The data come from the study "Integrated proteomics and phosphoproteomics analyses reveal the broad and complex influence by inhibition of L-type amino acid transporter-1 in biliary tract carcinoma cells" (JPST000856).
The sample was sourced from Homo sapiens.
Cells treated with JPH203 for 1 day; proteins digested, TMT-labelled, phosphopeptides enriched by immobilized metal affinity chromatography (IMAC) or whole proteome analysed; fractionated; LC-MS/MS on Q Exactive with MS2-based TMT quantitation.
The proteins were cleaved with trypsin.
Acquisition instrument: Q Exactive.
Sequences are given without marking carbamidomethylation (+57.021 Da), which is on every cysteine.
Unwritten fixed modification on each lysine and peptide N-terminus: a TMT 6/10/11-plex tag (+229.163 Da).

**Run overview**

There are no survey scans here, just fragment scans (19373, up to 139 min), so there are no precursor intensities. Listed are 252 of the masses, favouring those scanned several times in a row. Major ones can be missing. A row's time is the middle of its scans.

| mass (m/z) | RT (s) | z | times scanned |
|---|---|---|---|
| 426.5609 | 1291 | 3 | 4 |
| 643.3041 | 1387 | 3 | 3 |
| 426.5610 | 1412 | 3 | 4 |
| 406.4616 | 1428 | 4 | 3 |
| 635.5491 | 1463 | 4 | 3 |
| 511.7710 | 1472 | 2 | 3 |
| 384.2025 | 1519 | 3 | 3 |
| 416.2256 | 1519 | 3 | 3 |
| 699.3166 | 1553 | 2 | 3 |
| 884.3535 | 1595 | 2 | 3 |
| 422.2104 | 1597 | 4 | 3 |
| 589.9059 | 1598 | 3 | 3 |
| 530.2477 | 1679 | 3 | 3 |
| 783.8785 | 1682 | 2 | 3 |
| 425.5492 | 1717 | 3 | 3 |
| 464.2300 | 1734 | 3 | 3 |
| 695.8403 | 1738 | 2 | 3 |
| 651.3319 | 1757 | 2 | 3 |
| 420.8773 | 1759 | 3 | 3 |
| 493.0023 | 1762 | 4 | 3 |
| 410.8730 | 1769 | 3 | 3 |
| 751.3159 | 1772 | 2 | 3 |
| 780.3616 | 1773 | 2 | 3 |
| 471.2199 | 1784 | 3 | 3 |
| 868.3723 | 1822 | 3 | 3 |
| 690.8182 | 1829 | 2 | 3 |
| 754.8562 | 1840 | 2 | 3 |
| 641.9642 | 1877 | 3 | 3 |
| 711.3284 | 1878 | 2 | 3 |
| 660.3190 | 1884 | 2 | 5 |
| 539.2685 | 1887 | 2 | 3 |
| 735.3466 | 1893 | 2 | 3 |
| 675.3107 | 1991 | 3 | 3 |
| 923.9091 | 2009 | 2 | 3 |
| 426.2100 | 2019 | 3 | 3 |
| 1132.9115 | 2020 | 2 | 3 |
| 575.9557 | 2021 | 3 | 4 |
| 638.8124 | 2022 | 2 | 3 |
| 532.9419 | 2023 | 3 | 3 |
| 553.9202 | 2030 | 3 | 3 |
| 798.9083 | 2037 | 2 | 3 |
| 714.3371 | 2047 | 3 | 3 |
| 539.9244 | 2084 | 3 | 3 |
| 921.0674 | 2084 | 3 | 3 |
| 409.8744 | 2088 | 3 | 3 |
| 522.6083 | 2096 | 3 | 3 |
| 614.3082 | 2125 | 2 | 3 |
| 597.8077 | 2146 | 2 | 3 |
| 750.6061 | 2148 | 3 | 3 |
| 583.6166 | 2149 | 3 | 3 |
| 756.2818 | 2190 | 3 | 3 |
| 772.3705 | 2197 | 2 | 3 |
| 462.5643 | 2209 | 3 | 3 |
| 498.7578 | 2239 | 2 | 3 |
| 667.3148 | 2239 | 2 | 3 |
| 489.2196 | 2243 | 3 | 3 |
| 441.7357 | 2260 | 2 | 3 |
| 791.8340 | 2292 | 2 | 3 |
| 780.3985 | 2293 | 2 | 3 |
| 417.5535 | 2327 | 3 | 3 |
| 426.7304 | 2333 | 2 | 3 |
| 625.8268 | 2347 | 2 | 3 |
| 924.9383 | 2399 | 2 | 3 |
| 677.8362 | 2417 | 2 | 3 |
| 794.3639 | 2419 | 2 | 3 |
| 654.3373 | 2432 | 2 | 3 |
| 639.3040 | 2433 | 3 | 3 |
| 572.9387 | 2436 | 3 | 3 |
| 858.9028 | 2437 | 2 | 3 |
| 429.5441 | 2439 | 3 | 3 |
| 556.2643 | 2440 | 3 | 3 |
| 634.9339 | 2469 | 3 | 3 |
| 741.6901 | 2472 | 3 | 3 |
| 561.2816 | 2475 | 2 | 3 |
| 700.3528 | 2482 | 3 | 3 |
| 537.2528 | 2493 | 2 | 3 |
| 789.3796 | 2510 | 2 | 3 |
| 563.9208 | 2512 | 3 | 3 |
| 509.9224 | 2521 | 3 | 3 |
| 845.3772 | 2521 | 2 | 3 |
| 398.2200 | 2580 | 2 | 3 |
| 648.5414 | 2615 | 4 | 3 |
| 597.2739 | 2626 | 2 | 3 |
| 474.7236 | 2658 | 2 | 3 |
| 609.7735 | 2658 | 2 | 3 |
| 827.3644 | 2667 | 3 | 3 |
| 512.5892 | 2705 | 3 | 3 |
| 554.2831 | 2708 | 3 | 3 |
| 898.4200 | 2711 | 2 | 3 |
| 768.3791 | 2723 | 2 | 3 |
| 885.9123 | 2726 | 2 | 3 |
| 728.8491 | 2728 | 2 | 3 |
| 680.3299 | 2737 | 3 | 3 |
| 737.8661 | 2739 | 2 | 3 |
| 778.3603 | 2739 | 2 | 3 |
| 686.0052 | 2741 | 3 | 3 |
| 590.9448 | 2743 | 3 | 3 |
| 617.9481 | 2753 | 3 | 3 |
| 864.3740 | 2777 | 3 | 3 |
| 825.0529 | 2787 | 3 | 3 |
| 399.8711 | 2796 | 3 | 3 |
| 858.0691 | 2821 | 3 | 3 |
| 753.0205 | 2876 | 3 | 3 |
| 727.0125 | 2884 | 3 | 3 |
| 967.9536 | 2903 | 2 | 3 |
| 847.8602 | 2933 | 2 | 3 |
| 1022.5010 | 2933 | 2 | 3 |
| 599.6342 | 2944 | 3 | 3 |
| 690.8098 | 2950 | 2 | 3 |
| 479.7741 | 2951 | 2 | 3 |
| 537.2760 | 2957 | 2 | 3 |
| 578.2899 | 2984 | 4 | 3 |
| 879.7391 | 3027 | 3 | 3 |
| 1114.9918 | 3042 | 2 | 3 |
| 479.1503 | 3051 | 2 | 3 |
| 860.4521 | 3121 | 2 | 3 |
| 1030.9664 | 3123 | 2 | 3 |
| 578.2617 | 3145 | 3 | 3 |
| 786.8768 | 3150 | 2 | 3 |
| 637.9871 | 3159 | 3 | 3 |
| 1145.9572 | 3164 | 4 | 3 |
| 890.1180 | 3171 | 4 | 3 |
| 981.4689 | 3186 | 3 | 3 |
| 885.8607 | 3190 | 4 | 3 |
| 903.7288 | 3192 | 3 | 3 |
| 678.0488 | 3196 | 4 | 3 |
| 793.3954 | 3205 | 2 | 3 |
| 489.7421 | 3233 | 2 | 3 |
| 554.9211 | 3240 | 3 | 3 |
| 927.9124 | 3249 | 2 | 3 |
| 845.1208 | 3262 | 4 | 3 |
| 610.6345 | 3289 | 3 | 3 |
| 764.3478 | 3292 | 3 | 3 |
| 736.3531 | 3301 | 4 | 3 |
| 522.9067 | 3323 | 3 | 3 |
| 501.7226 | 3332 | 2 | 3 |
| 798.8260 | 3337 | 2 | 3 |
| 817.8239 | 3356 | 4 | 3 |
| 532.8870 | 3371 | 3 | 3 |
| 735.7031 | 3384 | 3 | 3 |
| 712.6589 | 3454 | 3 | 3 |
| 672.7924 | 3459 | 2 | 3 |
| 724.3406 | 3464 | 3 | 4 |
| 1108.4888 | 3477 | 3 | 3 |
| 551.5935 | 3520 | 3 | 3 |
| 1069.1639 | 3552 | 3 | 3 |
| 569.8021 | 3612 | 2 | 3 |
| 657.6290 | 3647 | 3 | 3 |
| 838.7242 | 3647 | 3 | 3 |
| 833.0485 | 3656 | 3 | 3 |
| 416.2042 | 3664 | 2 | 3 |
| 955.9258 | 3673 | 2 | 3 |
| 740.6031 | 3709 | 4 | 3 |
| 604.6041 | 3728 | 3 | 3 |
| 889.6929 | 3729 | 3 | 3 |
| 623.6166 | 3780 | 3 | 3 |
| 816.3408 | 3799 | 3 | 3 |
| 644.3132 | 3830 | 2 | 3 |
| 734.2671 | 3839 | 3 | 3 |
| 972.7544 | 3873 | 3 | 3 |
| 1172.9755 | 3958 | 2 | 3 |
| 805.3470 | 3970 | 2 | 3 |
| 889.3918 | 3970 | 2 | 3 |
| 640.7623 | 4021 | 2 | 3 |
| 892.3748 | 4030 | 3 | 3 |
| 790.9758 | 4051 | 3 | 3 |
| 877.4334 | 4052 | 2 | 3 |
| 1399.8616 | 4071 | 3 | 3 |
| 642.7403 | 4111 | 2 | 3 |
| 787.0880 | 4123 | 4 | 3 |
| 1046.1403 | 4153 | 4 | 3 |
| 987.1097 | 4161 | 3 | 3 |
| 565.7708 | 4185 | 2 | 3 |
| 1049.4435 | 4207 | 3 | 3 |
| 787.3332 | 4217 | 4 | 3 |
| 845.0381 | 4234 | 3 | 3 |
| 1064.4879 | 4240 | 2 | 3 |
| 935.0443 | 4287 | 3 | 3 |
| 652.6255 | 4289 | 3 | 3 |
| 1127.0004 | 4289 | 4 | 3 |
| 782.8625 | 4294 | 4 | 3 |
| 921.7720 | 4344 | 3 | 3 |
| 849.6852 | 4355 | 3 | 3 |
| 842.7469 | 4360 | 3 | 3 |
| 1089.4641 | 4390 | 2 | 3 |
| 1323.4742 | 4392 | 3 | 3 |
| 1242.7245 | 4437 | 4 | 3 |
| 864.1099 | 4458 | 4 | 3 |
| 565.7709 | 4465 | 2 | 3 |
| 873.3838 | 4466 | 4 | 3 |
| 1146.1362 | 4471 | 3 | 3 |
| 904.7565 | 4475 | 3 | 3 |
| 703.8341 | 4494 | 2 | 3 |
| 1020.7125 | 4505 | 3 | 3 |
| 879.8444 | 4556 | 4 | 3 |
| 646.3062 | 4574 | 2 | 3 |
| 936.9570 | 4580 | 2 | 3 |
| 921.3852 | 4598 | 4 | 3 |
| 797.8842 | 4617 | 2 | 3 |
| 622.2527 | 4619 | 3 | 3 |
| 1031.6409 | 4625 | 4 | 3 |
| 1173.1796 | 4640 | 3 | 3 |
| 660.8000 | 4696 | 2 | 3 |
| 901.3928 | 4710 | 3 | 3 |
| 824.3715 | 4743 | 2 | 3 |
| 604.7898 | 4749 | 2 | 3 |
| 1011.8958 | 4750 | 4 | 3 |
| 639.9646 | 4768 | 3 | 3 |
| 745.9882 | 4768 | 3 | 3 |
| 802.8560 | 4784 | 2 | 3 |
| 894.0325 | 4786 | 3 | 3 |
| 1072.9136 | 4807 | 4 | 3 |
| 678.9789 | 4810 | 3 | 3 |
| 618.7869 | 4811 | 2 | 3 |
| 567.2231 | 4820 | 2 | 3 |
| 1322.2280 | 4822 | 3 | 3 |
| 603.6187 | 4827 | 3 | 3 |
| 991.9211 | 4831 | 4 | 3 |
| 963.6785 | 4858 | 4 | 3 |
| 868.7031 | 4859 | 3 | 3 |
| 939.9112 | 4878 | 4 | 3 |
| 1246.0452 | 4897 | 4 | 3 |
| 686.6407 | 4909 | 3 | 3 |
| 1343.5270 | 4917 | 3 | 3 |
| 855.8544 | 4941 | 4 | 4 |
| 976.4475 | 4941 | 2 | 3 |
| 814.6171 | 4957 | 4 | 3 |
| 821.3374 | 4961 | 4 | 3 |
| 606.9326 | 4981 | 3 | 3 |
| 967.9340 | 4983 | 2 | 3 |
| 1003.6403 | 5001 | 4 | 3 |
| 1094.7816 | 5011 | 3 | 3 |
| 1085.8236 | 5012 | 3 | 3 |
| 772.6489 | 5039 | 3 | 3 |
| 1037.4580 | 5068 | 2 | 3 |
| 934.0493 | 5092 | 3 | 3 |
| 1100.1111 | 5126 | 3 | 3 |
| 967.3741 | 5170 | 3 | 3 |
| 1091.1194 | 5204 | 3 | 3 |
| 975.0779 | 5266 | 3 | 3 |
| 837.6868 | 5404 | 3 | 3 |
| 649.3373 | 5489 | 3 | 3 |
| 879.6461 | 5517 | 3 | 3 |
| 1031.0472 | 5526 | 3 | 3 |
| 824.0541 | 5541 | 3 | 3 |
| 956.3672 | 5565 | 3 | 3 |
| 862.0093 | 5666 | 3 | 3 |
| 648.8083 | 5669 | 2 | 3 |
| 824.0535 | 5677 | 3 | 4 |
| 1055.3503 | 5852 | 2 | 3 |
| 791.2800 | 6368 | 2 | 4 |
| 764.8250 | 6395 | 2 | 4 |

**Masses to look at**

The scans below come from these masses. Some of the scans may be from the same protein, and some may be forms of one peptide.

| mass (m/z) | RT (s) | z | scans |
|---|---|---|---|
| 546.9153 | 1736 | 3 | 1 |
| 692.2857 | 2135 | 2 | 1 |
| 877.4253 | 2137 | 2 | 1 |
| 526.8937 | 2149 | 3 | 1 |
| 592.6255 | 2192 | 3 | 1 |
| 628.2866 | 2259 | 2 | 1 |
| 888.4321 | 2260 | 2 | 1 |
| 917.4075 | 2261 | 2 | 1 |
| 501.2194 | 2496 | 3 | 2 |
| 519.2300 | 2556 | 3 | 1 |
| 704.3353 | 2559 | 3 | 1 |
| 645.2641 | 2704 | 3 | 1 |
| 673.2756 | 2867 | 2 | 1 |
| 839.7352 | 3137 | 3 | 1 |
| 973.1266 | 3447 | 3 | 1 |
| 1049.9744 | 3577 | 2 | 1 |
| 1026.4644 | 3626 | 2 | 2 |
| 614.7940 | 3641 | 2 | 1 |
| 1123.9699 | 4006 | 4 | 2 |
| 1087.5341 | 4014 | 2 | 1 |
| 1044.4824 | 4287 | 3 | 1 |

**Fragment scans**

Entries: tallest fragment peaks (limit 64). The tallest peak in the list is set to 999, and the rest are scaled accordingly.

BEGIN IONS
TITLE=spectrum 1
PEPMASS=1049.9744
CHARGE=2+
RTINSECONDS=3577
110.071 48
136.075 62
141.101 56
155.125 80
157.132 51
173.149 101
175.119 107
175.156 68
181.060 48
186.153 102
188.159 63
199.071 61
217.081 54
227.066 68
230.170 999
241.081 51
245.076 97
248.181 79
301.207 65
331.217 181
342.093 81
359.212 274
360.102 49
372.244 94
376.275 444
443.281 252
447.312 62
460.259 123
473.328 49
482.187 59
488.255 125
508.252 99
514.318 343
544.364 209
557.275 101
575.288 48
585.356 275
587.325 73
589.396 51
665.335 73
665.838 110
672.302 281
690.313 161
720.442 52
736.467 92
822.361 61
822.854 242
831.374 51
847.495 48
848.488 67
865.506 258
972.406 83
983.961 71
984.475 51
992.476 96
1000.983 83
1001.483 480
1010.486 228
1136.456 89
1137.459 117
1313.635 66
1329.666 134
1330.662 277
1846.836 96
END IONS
Proposed sequence: EES(+79.97)DGEYDEFGRK (0.95)
Peaks accounted for: 376.275 y_1 | 589.396 y_3 | 736.467 y_4 | 865.506 y_5 | 1329.666 y_9 | 665.335 y_9++ | 359.212 b_1 | 488.255 b_2 | 847.495 y_5-H2O | 848.488 y_5-NH3 | 557.275 b_3-H3PO4 | 672.302 b_4-H3PO4 | 1136.456 b_8-H3PO4 | 331.217 a_1 | 460.259 a_2 | 1000.983 prec-H3PO4++ | 136.075 imm(Y) | 230.170 intact tag | 665.838 y_9++ isotope | 1137.459 b_8-H3PO4 isotope

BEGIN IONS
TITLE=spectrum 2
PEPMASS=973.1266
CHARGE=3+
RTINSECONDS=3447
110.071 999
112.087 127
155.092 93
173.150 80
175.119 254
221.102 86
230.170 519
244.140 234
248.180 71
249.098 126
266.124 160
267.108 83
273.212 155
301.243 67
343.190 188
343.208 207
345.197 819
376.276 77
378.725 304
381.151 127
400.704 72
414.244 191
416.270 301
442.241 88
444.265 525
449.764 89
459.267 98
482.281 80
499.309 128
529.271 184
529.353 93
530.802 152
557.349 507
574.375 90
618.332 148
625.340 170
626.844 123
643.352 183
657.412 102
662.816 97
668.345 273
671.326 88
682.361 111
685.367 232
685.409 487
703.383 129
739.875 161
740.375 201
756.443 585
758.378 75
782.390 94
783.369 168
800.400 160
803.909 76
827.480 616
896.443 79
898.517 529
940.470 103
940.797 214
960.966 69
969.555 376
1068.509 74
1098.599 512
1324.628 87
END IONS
Proposed sequence: DVLQAAAAEHQDQGQEVN(+0.98)GEVRS(+79.97)R (0.90)
Peaks accounted for: 175.119 y_1 | 345.197 b_1 | 444.265 b_2 | 557.349 b_3 | 685.409 b_4 | 756.443 b_5 | 827.480 b_6 | 898.517 b_7 | 969.555 b_8 | 1098.599 b_9 | 618.332 b_10++ | 682.361 b_11++ | 739.875 b_12++ | 803.909 b_13++ | 896.443 b_15++ | 960.966 b_16++ | 244.140 y_2-H3PO4 | 499.309 y_4-H3PO4 | 685.367 y_6-H3PO4 | 343.190 y_6-H3PO4++ | 800.400 y_7-H3PO4 | 400.704 y_7-H3PO4++ | 671.326 y_12-H3PO4++ | 416.270 a_2 | 529.353 a_3 | 657.412 a_4 | 940.470 prec-H3PO4+++ | 249.098 EH-H2O internal | 266.124 HQ internal | 267.108 EH internal | 381.151 HQD internal | 442.241 GEVR internal | 110.071 imm(H) | 112.087 imm(R-NH3) | 230.170 intact tag | 740.375 b_12++ isotope | 940.797 prec-H3PO4+++ isotope

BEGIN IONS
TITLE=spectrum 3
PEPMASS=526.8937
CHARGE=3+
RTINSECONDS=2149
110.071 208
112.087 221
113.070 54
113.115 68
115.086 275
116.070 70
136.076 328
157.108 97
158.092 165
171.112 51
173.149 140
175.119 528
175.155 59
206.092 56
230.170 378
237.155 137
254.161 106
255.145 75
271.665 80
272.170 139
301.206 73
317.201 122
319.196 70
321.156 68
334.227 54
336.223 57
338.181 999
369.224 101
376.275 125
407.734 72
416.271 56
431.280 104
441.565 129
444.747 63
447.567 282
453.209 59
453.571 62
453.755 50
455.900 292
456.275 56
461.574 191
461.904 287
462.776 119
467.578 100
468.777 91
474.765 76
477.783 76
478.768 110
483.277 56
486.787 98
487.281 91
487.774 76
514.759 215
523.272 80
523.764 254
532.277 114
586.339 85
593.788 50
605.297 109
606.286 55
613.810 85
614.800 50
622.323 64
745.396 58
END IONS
Proposed sequence: SRS(+79.97)YS(+79.97)RDYR (0.50); alternatively SRS(+79.97)Y(+79.97)SRDYR (0.35); alternatively SRSY(+79.97)S(+79.97)RDYR (0.10)
The doubt is over which residue is modified.
Fragments explained for the first candidate: 175.119 y_1 | 338.181 y_2 | 453.209 y_3 | 317.201 b_1 | 237.155 b_2++ | 157.108 y_1-H2O | 158.092 y_1-NH3 | 321.156 y_2-NH3 | 456.275 b_2-NH3 | 271.665 b_3-H3PO4++ | 112.087 imm(R-NH3) | 136.076 imm(Y) | 230.170 intact tag

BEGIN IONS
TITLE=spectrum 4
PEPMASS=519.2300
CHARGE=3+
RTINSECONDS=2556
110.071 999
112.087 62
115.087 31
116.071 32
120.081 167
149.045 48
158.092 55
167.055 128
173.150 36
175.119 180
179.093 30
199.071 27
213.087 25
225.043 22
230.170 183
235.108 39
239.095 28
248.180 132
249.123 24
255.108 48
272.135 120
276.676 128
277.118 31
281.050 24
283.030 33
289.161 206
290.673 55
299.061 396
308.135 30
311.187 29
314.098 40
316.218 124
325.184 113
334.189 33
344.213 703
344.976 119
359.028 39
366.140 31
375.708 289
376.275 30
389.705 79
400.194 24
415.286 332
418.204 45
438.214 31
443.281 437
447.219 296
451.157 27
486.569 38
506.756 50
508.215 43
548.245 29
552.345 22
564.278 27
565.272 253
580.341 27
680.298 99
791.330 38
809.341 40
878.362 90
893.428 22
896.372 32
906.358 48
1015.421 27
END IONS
Proposed sequence: NVHS(+79.97)EDFENR (0.99)
Peaks accounted for: 175.119 y_1 | 289.161 y_2 | 418.204 y_3 | 565.272 y_4 | 680.298 y_5 | 809.341 y_6 | 344.213 b_1 | 443.281 b_2 | 580.341 b_3 | 290.673 b_3++ | 158.092 y_1-NH3 | 272.135 y_2-NH3 | 400.194 y_3-H2O | 548.245 y_4-NH3 | 791.330 y_6-H2O | 878.362 y_7-H3PO4 | 1015.421 y_8-H3PO4 | 508.215 y_8-H3PO4++ | 325.184 b_4-H3PO4++ | 389.705 b_5-H3PO4++ | 893.428 b_6-H3PO4 | 447.219 b_6-H3PO4++ | 316.218 a_1 | 415.286 a_2 | 552.345 a_3 | 486.569 prec-H3PO4+++ | 249.123 FE-CO internal | 277.118 FE internal | 110.071 imm(H) | 112.087 imm(R-NH3) | 120.081 imm(F) | 230.170 intact tag

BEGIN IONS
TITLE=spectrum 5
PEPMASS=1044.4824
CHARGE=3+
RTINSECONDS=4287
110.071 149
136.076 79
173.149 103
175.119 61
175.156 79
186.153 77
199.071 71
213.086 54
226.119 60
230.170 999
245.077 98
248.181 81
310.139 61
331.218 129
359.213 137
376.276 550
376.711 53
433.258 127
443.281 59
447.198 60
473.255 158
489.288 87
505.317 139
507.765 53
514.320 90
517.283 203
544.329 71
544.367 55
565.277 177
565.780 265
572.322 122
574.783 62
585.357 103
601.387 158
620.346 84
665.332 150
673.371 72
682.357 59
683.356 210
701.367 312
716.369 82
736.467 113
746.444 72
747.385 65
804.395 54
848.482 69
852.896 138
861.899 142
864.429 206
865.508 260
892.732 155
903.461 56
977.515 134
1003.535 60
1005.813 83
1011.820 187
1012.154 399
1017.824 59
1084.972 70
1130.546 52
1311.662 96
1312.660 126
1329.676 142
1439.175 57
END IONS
Relative to scan 1, this peptide measures about 1032.49 Da heavier. Recurring here: scan 1's b_1, y_1, y_4, y_5 and y_9++.
Proposed sequence: ENVEYIEREES(+79.97)DGEYDEFGRK (0.99)
Peaks accounted for: 376.276 y_1 | 736.467 y_4 | 865.508 y_5 | 433.258 y_5++ | 665.332 y_9++ | 359.213 b_1 | 473.255 b_2 | 572.322 b_3 | 701.367 b_4 | 864.429 b_5 | 977.515 b_6 | 848.482 y_5-NH3 | 1311.662 y_9-H2O | 683.356 b_4-H2O | 852.896 b_12-H3PO4++ | 1084.972 b_16-H3PO4++ | 331.218 a_1 | 544.329 a_3 | 673.371 a_4 | 1011.820 prec-H3PO4+++ | 245.077 DE internal | 136.076 imm(Y) | 230.170 intact tag | 1012.154 prec-H3PO4+++ isotope | 1312.660 y_9-H2O isotope

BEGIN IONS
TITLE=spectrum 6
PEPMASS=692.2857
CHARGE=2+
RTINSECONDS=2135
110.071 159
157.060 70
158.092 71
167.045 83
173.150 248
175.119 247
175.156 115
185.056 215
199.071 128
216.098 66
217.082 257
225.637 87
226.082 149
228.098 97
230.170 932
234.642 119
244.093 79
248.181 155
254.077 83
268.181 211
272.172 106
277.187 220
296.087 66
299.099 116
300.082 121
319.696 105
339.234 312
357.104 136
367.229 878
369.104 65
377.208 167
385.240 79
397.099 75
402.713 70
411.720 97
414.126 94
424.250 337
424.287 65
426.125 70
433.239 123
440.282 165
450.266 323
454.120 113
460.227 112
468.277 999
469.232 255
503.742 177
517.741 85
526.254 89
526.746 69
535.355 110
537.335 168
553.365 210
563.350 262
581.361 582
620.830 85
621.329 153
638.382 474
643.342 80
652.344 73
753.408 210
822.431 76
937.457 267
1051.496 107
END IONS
Proposed sequence: HTLGDS(+79.97)DNES (0.99)
Peaks accounted for: 367.229 b_1 | 468.277 b_2 | 581.361 b_3 | 638.382 b_4 | 753.408 b_5 | 377.208 b_5++ | 217.082 y_2-H2O | 450.266 b_2-H2O | 563.350 b_3-H2O | 822.431 b_6-H3PO4 | 411.720 b_6-H3PO4++ | 937.457 b_7-H3PO4 | 469.232 b_7-H3PO4++ | 1051.496 b_8-H3PO4 | 526.254 b_8-H3PO4++ | 339.234 a_1 | 440.282 a_2 | 553.365 a_3 | 216.098 NE-CO internal | 226.082 NE-H2O internal | 244.093 NE internal | 110.071 imm(H) | 230.170 intact tag

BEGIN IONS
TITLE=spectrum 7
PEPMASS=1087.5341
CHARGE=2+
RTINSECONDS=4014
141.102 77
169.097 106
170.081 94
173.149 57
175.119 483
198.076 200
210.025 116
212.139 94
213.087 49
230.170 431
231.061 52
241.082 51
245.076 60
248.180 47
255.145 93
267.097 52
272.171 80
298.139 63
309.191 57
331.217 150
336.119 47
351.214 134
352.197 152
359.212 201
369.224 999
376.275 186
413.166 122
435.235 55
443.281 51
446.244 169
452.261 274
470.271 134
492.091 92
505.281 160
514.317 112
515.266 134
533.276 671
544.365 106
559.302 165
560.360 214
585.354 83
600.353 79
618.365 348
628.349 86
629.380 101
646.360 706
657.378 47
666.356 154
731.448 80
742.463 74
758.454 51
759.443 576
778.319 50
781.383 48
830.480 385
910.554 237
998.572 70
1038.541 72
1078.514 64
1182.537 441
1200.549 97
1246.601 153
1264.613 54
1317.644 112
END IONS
Proposed sequence: ESSIIAPAPAEDVDT(+79.97)PPR (0.99)
Peaks accounted for: 175.119 y_1 | 272.171 y_2 | 369.224 y_3 | 359.212 b_1 | 446.244 b_2 | 533.276 b_3 | 646.360 b_4 | 759.443 b_5 | 830.480 b_6 | 998.572 b_8 | 255.145 y_2-NH3 | 351.214 y_3-H2O | 352.197 y_3-NH3 | 452.261 y_4-H3PO4 | 666.356 y_6-H3PO4 | 781.383 y_7-H3PO4 | 1246.601 y_12-H3PO4 | 1317.644 y_13-H3PO4 | 515.266 b_3-H2O | 628.349 b_4-H2O | 331.217 a_1 | 505.281 a_3 | 618.365 a_4 | 731.448 a_5 | 1038.541 prec-H3PO4++ | 141.102 AP-CO internal | 169.097 AP internal | 245.076 ED internal | 298.139 PAE internal | 413.166 PAED internal | 230.170 intact tag

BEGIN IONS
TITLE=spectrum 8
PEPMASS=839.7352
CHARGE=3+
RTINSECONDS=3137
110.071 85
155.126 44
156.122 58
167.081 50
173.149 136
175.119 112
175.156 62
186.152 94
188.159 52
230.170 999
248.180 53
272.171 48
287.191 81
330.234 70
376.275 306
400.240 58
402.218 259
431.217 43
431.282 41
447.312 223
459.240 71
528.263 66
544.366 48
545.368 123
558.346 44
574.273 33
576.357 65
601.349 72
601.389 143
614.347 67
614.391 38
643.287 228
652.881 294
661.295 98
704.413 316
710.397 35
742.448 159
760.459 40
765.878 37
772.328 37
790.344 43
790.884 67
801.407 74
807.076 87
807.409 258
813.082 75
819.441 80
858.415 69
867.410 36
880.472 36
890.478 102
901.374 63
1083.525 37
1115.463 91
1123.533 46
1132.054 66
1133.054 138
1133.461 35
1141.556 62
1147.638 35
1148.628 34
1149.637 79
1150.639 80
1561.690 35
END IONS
Proposed sequence: SRGFFNY(+79.97)QASIFAENFGPR (0.20); alternatively GRGGGSGNFMGRGGNFGGGGGNFGR as its M+1 isotope (0.10); alternatively SRGFFNYQAS(+79.97)IFAENFGPR (0.05)
Fragments explained for the first candidate: 175.119 y_1 | 272.171 y_2 | 790.344 y_13++ | 790.884 b_11++ | 1123.533 b_17++ | 459.240 y_4-NH3 | 1561.690 y_13-H2O | 807.076 prec-H3PO4+++ | 230.170 intact tag

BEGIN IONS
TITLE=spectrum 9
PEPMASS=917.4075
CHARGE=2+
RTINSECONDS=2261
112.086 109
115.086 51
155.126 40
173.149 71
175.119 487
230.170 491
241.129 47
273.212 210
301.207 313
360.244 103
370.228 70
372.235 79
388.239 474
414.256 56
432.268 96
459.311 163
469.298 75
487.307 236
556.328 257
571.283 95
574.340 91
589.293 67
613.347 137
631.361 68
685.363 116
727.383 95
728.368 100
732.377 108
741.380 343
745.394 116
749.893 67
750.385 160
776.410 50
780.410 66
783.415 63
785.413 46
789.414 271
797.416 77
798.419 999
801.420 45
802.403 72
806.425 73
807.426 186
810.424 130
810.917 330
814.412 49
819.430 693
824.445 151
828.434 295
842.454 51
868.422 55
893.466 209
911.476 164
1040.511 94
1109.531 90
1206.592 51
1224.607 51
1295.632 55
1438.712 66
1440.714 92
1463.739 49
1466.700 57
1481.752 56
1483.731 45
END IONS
Proposed sequence: ASVSGPNS(+79.97)PSET(+79.97)RR (0.60); alternatively ASVSGPNS(+79.97)PS(+79.97)ETRR (0.35)
The doubt is over which residue is modified.
Fragments explained for the first candidate: 175.119 y_1 | 301.207 b_1 | 388.239 b_2 | 487.307 b_3 | 574.340 b_4 | 631.361 b_5 | 842.454 b_7 | 414.256 y_3-H3PO4 | 727.383 y_6-H3PO4 | 370.228 b_2-H2O | 469.298 b_3-H2O | 556.328 b_4-H2O | 613.347 b_5-H2O | 824.445 b_7-H2O | 911.476 b_8-H3PO4 | 1224.607 b_11-H3PO4 | 273.212 a_1 | 360.244 a_2 | 459.311 a_3 | 868.422 prec-H3PO4++ | 112.086 imm(R-NH3) | 230.170 intact tag

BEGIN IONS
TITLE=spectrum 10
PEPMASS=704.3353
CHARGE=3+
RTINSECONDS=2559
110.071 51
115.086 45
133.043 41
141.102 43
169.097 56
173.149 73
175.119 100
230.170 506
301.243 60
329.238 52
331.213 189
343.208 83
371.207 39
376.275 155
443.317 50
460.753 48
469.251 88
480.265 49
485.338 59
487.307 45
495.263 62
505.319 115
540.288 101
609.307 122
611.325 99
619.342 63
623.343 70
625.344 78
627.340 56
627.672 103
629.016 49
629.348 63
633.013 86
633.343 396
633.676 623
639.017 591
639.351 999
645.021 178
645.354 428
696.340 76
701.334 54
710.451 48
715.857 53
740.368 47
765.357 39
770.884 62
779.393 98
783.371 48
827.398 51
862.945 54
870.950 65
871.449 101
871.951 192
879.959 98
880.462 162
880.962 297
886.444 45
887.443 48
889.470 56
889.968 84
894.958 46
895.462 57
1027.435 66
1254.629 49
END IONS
Proposed sequence: VRGVS(+79.97)SES(+79.97)SGDREK (0.45); alternatively VRGVSS(+79.97)ES(+79.97)SGDREK (0.30); alternatively VRGVS(+79.97)SESS(+79.97)GDREK (0.05)
The doubt is over which residue is modified.
Fragments explained for the first candidate: 376.275 y_1 | 505.319 y_2 | 331.213 y_3++ | 460.753 y_6++ | 329.238 b_1 | 485.338 b_2 | 895.462 b_6 | 487.307 y_2-H2O | 495.263 y_7-H3PO4++ | 710.451 b_5-H3PO4 | 301.243 a_1 | 230.170 intact tag

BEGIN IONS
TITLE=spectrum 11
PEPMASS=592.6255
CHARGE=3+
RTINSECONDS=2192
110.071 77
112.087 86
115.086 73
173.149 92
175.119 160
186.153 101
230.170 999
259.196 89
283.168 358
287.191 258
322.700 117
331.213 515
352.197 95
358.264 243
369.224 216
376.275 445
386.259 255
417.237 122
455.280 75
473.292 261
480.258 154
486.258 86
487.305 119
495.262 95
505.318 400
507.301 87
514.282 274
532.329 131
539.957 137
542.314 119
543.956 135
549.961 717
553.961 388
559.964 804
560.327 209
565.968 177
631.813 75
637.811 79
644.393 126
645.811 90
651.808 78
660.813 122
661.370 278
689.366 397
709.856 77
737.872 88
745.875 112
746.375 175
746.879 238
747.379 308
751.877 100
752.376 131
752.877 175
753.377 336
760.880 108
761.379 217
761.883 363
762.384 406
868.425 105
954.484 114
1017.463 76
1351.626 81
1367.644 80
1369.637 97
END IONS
Proposed sequence: GVSSESS(+79.97)GDREK (0.60); alternatively GVSSES(+79.97)SGDREK (0.35)
The doubt is over which residue is modified.
Fragments explained for the first candidate: 376.275 y_1 | 505.318 y_2 | 331.213 y_3++ | 417.237 y_5++ | 287.191 b_1 | 386.259 b_2 | 473.292 b_3 | 560.327 b_4 | 689.366 b_5 | 487.305 y_2-H2O | 644.393 y_3-NH3 | 322.700 y_3-NH3++ | 495.262 y_7-H3PO4++ | 455.280 b_3-H2O | 542.314 b_4-H2O | 1017.463 b_9-H3PO4 | 651.808 b_11-H3PO4++ | 259.196 a_1 | 358.264 a_2 | 532.329 a_4 | 661.370 a_5 | 559.964 prec-H3PO4+++ | 112.087 imm(R-NH3) | 230.170 intact tag

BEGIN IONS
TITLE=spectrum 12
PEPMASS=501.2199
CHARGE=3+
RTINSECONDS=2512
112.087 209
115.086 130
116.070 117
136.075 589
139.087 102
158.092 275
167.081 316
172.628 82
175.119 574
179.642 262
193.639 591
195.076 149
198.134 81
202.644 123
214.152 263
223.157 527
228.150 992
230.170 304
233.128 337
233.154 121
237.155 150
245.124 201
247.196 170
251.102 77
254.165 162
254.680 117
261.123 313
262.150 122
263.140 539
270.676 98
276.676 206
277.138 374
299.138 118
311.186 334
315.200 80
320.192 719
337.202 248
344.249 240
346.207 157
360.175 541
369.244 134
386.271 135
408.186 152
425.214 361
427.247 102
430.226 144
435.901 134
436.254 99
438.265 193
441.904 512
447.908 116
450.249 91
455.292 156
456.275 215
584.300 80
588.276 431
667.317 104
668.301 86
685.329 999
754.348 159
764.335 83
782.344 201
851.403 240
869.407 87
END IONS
Proposed sequence: RS(+79.97)PS(+79.97)PYYSR (0.99)
Peaks accounted for: 175.119 y_1 | 262.150 y_2 | 425.214 y_3 | 588.276 y_4 | 685.329 y_5 | 386.271 b_1 | 193.639 b_1++ | 277.138 b_2++ | 158.092 y_1-NH3 | 245.124 y_2-NH3 | 408.186 y_3-NH3 | 667.317 y_5-H2O | 668.301 y_5-NH3 | 754.348 y_6-H3PO4 | 851.403 y_7-H3PO4 | 455.292 b_2-H3PO4 | 228.150 b_2-H3PO4++ | 276.676 b_3-H3PO4++ | 360.175 b_4-H3PO4++ | 233.128 PY-CO internal | 251.102 YS internal | 261.123 PY internal | 112.087 imm(R-NH3) | 136.075 imm(Y) | 230.170 intact tag

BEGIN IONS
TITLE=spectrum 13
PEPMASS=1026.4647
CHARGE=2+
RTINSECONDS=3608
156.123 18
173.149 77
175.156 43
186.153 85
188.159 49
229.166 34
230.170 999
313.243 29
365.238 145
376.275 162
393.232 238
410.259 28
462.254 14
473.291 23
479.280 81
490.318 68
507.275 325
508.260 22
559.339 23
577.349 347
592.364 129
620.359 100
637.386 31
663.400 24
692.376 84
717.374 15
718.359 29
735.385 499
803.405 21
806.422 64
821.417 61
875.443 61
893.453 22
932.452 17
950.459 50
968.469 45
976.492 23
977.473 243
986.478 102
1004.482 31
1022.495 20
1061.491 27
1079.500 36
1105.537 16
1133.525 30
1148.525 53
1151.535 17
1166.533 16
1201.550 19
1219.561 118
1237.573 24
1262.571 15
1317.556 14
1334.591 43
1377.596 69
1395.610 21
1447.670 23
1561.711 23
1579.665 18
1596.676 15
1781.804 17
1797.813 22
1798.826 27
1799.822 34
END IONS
Proposed sequence: YNLDAS(+79.97)EEEDSNK (0.99)
Peaks accounted for: 376.275 y_1 | 490.318 y_2 | 577.349 y_3 | 692.376 y_4 | 821.417 y_5 | 950.459 y_6 | 1079.500 y_7 | 393.232 b_1 | 507.275 b_2 | 620.359 b_3 | 735.385 b_4 | 806.422 b_5 | 473.291 y_2-NH3 | 559.339 y_3-H2O | 803.405 y_5-H2O | 932.452 y_6-H2O | 1061.491 y_7-H2O | 1148.525 y_8-H3PO4 | 1219.561 y_9-H3PO4 | 1334.591 y_10-H3PO4 | 1447.670 y_11-H3PO4 | 1561.711 y_12-H3PO4 | 717.374 b_4-H2O | 718.359 b_4-NH3 | 875.443 b_6-H3PO4 | 1004.482 b_7-H3PO4 | 1133.525 b_8-H3PO4 | 1262.571 b_9-H3PO4 | 1377.596 b_10-H3PO4 | 365.238 a_1 | 479.280 a_2 | 592.364 a_3 | 977.473 prec-H3PO4++ | 230.170 intact tag

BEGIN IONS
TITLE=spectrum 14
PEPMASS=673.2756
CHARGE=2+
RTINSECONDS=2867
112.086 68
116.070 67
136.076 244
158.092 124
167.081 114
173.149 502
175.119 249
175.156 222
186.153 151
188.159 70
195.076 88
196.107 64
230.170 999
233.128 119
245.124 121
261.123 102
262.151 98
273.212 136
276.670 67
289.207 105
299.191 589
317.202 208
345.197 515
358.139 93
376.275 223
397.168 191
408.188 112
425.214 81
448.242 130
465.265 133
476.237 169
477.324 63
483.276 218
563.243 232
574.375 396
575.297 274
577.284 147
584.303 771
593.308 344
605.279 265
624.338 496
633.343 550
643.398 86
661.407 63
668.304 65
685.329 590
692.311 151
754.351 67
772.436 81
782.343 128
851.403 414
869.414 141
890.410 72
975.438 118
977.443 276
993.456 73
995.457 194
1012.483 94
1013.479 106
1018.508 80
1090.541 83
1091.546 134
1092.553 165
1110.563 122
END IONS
Compared with scan 12, the neutral mass is about 156.10 Da lighter. Shared peaks include scan 12's y_1, y_2, y_3 and y_5.
Proposed sequence: S(+79.97)PS(+79.97)PYYSR (0.99)
Peaks accounted for: 175.119 y_1 | 262.151 y_2 | 425.214 y_3 | 685.329 y_5 | 397.168 b_1 | 158.092 y_1-NH3 | 245.124 y_2-NH3 | 408.188 y_3-NH3 | 668.304 y_5-NH3 | 754.351 y_6-H3PO4 | 851.403 y_7-H3PO4 | 563.243 b_3-H3PO4 | 112.086 imm(R-NH3) | 136.076 imm(Y) | 230.170 intact tag

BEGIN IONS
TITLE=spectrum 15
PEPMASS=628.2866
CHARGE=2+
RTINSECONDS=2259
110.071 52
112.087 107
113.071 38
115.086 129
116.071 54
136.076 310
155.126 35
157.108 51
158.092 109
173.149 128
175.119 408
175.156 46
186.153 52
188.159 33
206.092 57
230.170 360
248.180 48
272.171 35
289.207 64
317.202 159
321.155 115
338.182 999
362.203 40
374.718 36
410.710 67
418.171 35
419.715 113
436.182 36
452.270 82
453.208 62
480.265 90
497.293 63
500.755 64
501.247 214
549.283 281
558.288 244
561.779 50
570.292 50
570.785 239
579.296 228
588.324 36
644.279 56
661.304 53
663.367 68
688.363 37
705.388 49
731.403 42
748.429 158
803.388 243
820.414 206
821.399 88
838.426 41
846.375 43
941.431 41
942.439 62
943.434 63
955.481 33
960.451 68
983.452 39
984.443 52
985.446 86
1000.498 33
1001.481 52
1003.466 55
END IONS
Proposed sequence: SYS(+79.97)RDYR (0.99)
Peaks accounted for: 175.119 y_1 | 338.182 y_2 | 453.208 y_3 | 317.202 b_1 | 480.265 b_2 | 157.108 y_1-H2O | 158.092 y_1-NH3 | 321.155 y_2-NH3 | 436.182 y_3-NH3 | 549.283 b_3-H3PO4 | 705.388 b_4-H3PO4 | 820.414 b_5-H3PO4 | 410.710 b_5-H3PO4++ | 289.207 a_1 | 452.270 a_2 | 579.296 prec-H3PO4++ | 112.087 imm(R-NH3) | 136.076 imm(Y) | 230.170 intact tag

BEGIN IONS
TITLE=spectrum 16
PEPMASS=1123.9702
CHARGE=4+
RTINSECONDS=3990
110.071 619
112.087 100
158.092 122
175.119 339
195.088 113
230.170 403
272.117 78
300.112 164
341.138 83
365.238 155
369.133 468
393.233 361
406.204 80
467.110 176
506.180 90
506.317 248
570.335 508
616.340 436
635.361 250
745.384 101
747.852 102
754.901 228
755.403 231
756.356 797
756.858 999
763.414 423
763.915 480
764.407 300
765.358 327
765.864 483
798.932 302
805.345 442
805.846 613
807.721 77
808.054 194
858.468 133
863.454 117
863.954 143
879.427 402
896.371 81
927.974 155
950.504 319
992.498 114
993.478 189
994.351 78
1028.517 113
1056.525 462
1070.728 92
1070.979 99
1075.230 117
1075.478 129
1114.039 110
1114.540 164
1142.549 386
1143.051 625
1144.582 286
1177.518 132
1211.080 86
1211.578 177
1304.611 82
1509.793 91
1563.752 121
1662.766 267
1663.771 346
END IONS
Proposed sequence: YLEEDNS(+79.97)DES(+79.97)DAEGEHGDGAEEEAPPAGPRPGPEPAGLGR (0.90)
Peaks accounted for: 175.119 y_1 | 570.335 y_6 | 950.504 y_10 | 763.414 y_16++ | 798.932 y_17++ | 863.454 y_18++ | 927.974 y_19++ | 992.498 y_20++ | 1056.525 y_22++ | 1114.039 y_23++ | 1142.549 y_24++ | 1211.080 y_25++ | 807.721 y_25+++ | 393.233 b_1 | 506.317 b_2 | 635.361 b_3 | 764.407 b_4 | 879.427 b_5 | 993.478 b_6 | 158.092 y_1-NH3 | 754.901 y_16-NH3++ | 1177.518 b_8-H3PO4 | 365.238 a_1 | 110.071 imm(H) | 112.087 imm(R-NH3) | 230.170 intact tag | 755.403 y_16-NH3++ isotope | 763.915 y_16++ isotope | 808.054 y_25+++ isotope | 863.954 y_18++ isotope | 1114.540 y_23++ isotope | 1143.051 y_24++ isotope | 1211.578 y_25++ isotope

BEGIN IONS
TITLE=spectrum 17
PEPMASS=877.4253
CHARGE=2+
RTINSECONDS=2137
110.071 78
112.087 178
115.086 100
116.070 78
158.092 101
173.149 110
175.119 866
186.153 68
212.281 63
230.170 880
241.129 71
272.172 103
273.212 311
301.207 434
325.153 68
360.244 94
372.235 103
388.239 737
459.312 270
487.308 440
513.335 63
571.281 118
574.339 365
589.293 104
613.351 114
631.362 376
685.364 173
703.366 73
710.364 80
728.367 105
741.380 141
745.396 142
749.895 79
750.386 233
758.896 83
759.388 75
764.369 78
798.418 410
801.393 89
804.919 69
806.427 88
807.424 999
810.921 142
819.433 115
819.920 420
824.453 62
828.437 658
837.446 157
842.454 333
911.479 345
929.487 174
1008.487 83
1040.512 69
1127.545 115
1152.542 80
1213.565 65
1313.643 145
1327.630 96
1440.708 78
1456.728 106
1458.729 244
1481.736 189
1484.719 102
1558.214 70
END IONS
Proposed sequence: ASVSGPNS(+79.97)PSETRR (0.90)
Peaks accounted for: 175.119 y_1 | 745.396 y_6 | 301.207 b_1 | 388.239 b_2 | 487.308 b_3 | 574.339 b_4 | 631.362 b_5 | 842.454 b_7 | 158.092 y_1-NH3 | 728.367 y_6-NH3 | 613.351 b_5-H2O | 824.453 b_7-H2O | 911.479 b_8-H3PO4 | 741.380 b_13-H3PO4++ | 273.212 a_1 | 360.244 a_2 | 459.312 a_3 | 828.437 prec-H3PO4++ | 571.281 PSETR internal | 112.087 imm(R-NH3) | 230.170 intact tag

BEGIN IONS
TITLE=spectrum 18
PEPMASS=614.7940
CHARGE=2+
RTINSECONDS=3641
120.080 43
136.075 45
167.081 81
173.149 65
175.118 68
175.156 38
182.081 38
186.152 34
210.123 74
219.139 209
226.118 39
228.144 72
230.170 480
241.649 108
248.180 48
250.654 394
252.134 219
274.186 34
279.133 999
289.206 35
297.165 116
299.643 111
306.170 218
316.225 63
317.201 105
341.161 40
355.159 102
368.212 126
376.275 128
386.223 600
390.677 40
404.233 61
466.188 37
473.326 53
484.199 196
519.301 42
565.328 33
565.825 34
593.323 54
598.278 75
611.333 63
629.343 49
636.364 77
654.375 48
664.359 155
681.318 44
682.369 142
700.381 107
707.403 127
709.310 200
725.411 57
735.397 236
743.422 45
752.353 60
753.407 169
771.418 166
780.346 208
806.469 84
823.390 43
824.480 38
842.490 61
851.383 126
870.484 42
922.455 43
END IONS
Proposed sequence: SS(+79.97)PQAAVPY (0.99)
Peaks accounted for: 182.081 y_1 | 279.133 y_2 | 317.201 b_1 | 484.199 b_2 | 709.310 b_4 | 780.346 b_5 | 851.383 b_6 | 386.223 b_2-H3PO4 | 466.188 b_2-H2O | 611.333 b_4-H3PO4 | 682.369 b_5-H3PO4 | 753.407 b_6-H3PO4 | 289.206 a_1 | 681.318 a_4 | 752.353 a_5 | 823.390 a_6 | 136.075 imm(Y) | 230.170 intact tag

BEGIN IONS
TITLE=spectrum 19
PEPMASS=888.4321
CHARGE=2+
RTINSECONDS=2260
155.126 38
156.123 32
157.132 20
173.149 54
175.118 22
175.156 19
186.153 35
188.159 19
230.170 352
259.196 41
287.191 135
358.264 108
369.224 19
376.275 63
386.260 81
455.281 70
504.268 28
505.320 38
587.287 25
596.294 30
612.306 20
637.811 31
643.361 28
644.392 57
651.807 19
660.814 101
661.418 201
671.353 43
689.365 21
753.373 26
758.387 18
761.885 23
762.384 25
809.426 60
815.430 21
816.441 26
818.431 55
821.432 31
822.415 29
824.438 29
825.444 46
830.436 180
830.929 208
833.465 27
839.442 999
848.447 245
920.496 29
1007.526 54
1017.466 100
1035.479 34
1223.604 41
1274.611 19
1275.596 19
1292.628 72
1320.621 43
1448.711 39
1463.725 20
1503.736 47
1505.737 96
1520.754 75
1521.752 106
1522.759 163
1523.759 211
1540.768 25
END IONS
Proposed sequence: GVS(+79.97)SESSGDREK (0.99)
Peaks accounted for: 376.275 y_1 | 505.320 y_2 | 661.418 y_3 | 833.465 y_5 | 920.496 y_6 | 1007.526 y_7 | 504.268 y_7++ | 1223.604 y_9 | 612.306 y_9++ | 287.191 b_1 | 386.260 b_2 | 644.392 y_3-NH3 | 816.441 y_5-NH3 | 1292.628 y_10-H3PO4 | 455.281 b_3-H3PO4 | 671.353 b_5-H3PO4 | 758.387 b_6-H3PO4 | 1017.466 b_9-H3PO4 | 587.287 b_10-H3PO4++ | 651.807 b_11-H3PO4++ | 259.196 a_1 | 358.264 a_2 | 839.442 prec-H3PO4++ | 230.170 intact tag

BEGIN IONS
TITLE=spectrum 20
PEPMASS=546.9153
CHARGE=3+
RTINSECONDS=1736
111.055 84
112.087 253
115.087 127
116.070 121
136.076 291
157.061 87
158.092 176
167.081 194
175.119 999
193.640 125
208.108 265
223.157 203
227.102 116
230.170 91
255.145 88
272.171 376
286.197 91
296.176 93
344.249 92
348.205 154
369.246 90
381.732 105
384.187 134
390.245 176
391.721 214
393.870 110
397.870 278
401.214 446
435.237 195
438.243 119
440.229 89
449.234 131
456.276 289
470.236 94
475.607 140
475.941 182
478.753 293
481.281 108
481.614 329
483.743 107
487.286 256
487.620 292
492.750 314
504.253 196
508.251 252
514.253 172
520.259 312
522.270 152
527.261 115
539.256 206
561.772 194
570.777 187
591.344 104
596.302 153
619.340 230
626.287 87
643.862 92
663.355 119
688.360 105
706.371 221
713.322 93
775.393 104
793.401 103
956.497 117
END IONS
Proposed sequence: RSYSSSSSS(+79.97)PER (0.55); alternatively RSYSSS(+79.97)SSSPER (0.15); alternatively RSYSSSS(+79.97)SSPER (0.10); alternatively RSYSS(+79.97)SSSSPER (0.05)
The doubt is over which residue is modified.
Fragments explained for the first candidate: 175.119 y_1 | 401.214 y_3 | 193.640 b_1++ | 449.234 b_6++ | 492.750 b_7++ | 158.092 y_1-NH3 | 384.187 y_3-NH3 | 470.236 y_4-H3PO4 | 456.276 b_2-NH3 | 619.340 b_3-NH3 | 706.371 b_4-NH3 | 793.401 b_5-NH3 | 440.229 b_6-H2O++ | 483.743 b_7-H2O++ | 527.261 b_8-H2O++ | 570.777 b_9-H3PO4++ | 514.253 prec-H3PO4+++ | 112.087 imm(R-NH3) | 136.076 imm(Y) | 230.170 intact tag

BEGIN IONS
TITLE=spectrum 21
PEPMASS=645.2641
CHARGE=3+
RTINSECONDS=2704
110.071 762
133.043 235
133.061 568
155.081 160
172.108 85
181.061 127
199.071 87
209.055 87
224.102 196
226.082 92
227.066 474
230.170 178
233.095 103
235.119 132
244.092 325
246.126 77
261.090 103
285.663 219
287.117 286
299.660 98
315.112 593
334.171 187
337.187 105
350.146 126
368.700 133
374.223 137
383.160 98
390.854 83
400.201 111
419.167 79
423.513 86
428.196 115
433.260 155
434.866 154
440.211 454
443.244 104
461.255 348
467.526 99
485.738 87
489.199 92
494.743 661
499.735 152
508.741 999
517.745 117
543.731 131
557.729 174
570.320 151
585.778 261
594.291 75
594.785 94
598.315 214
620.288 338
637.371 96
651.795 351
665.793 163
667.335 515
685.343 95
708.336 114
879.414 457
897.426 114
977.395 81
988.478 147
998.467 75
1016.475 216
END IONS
Proposed sequence: GSSHS(+79.97)PDHPGCLMEN (0.99)
Peaks accounted for: 133.061 y_1 | 374.223 b_2 | 461.255 b_3 | 598.315 b_4 | 299.660 b_4++ | 383.160 b_5++ | 977.395 b_7 | 489.199 b_7++ | 557.729 b_8++ | 244.092 y_2-H2O | 443.244 b_3-H2O | 667.335 b_5-H3PO4 | 334.171 b_5-H3PO4++ | 879.414 b_7-H3PO4 | 440.211 b_7-H3PO4++ | 1016.475 b_8-H3PO4 | 508.741 b_8-H3PO4++ | 585.778 b_10-H3PO4++ | 665.793 b_11-H3PO4++ | 433.260 a_3 | 570.320 a_4 | 155.081 PG internal | 233.095 ME-CO internal | 235.119 HP internal | 261.090 ME internal | 315.112 PGC internal | 350.146 PDH internal | 428.196 PGCL internal | 110.071 imm(H) | 133.043 imm(C(cam)) | 230.170 intact tag

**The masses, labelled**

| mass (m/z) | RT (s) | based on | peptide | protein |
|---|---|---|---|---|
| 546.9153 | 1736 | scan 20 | RSYSSSSSS(+79.97)PER (site uncertain) | ZRANB2 |
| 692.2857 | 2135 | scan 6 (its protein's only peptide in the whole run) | HTLGDS(+79.97)DNES | FTH1 (rests on one peptide) |
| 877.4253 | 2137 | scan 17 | ASVSGPNS(+79.97)PSETRR | MID1 |
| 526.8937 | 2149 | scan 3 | SRS(+79.97)YS(+79.97)RDYR (site uncertain) | TRA2B |
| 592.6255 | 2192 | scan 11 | GVSSESS(+79.97)GDREK (site uncertain) | SF3B2 |
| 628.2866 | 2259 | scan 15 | SYS(+79.97)RDYR | TRA2B |
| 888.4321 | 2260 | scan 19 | GVS(+79.97)SESSGDREK | SF3B2 |
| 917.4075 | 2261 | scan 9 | ASVSGPNS(+79.97)PSET(+79.97)RR (site uncertain) | MID1 |
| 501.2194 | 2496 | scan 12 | RS(+79.97)PS(+79.97)PYYSR | TRA2B (or a close relative) |
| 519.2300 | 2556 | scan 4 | NVHS(+79.97)EDFENR | ADNP |
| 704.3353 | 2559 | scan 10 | VRGVS(+79.97)SES(+79.97)SGDREK (only a guess) | SF3B2, if the peptide is right |
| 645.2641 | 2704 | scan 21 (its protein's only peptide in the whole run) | GSSHS(+79.97)PDHPGCLMEN | SNUPN (rests on one peptide) |
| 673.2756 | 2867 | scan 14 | S(+79.97)PS(+79.97)PYYSR | TRA2B (or a close relative) |
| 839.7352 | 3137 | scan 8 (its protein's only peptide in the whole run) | SRGFFNY(+79.97)QASIFAENFGPR (only a guess) | SLC12A1, if the peptide is right (rests on one peptide) |
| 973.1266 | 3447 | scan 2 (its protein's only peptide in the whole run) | DVLQAAAAEHQDQGQEVN(+0.98)GEVRS(+79.97)R | GOLGA3 (rests on one peptide) |
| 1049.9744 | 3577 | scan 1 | EES(+79.97)DGEYDEFGRK | ZRANB2 |
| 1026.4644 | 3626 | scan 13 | YNLDAS(+79.97)EEEDSNK | ZRANB2 |
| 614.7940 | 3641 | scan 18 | SS(+79.97)PQAAVPY | ADNP |
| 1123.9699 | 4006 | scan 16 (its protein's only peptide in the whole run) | YLEEDNS(+79.97)DES(+79.97)DAEGEHGDGAEEEAPPAGPRPGPEPAGLGR | UNC93B1 (rests on one peptide) |
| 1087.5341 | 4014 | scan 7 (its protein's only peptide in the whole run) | ESSIIAPAPAEDVDT(+79.97)PPR | EZH2 (rests on one peptide) |
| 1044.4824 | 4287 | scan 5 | ENVEYIEREES(+79.97)DGEYDEFGRK | ZRANB2 |

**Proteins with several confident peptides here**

- Scans 1, 5, 13 and 20: 4 peptides of Zinc finger Ran-binding domain-containing protein 2 (ZRANB2, O95218). These scans cover residues 110-130, 183-195 and 272-283 of its 330 residues.
- Scans 3, 12, 14 and 15: 4 peptides of Transformer-2 protein homolog beta (TRA2B, P62995). These scans cover residues 83-91 and 263-271 of its 288 residues. 2 of the peptides could also come from a close relative.
- Scans 4 and 18: 2 peptides of Activity-dependent neuroprotector homeobox protein (ADNP, Q9H2P0). These scans cover residues 95-104 and 607-615 of its 1102 residues.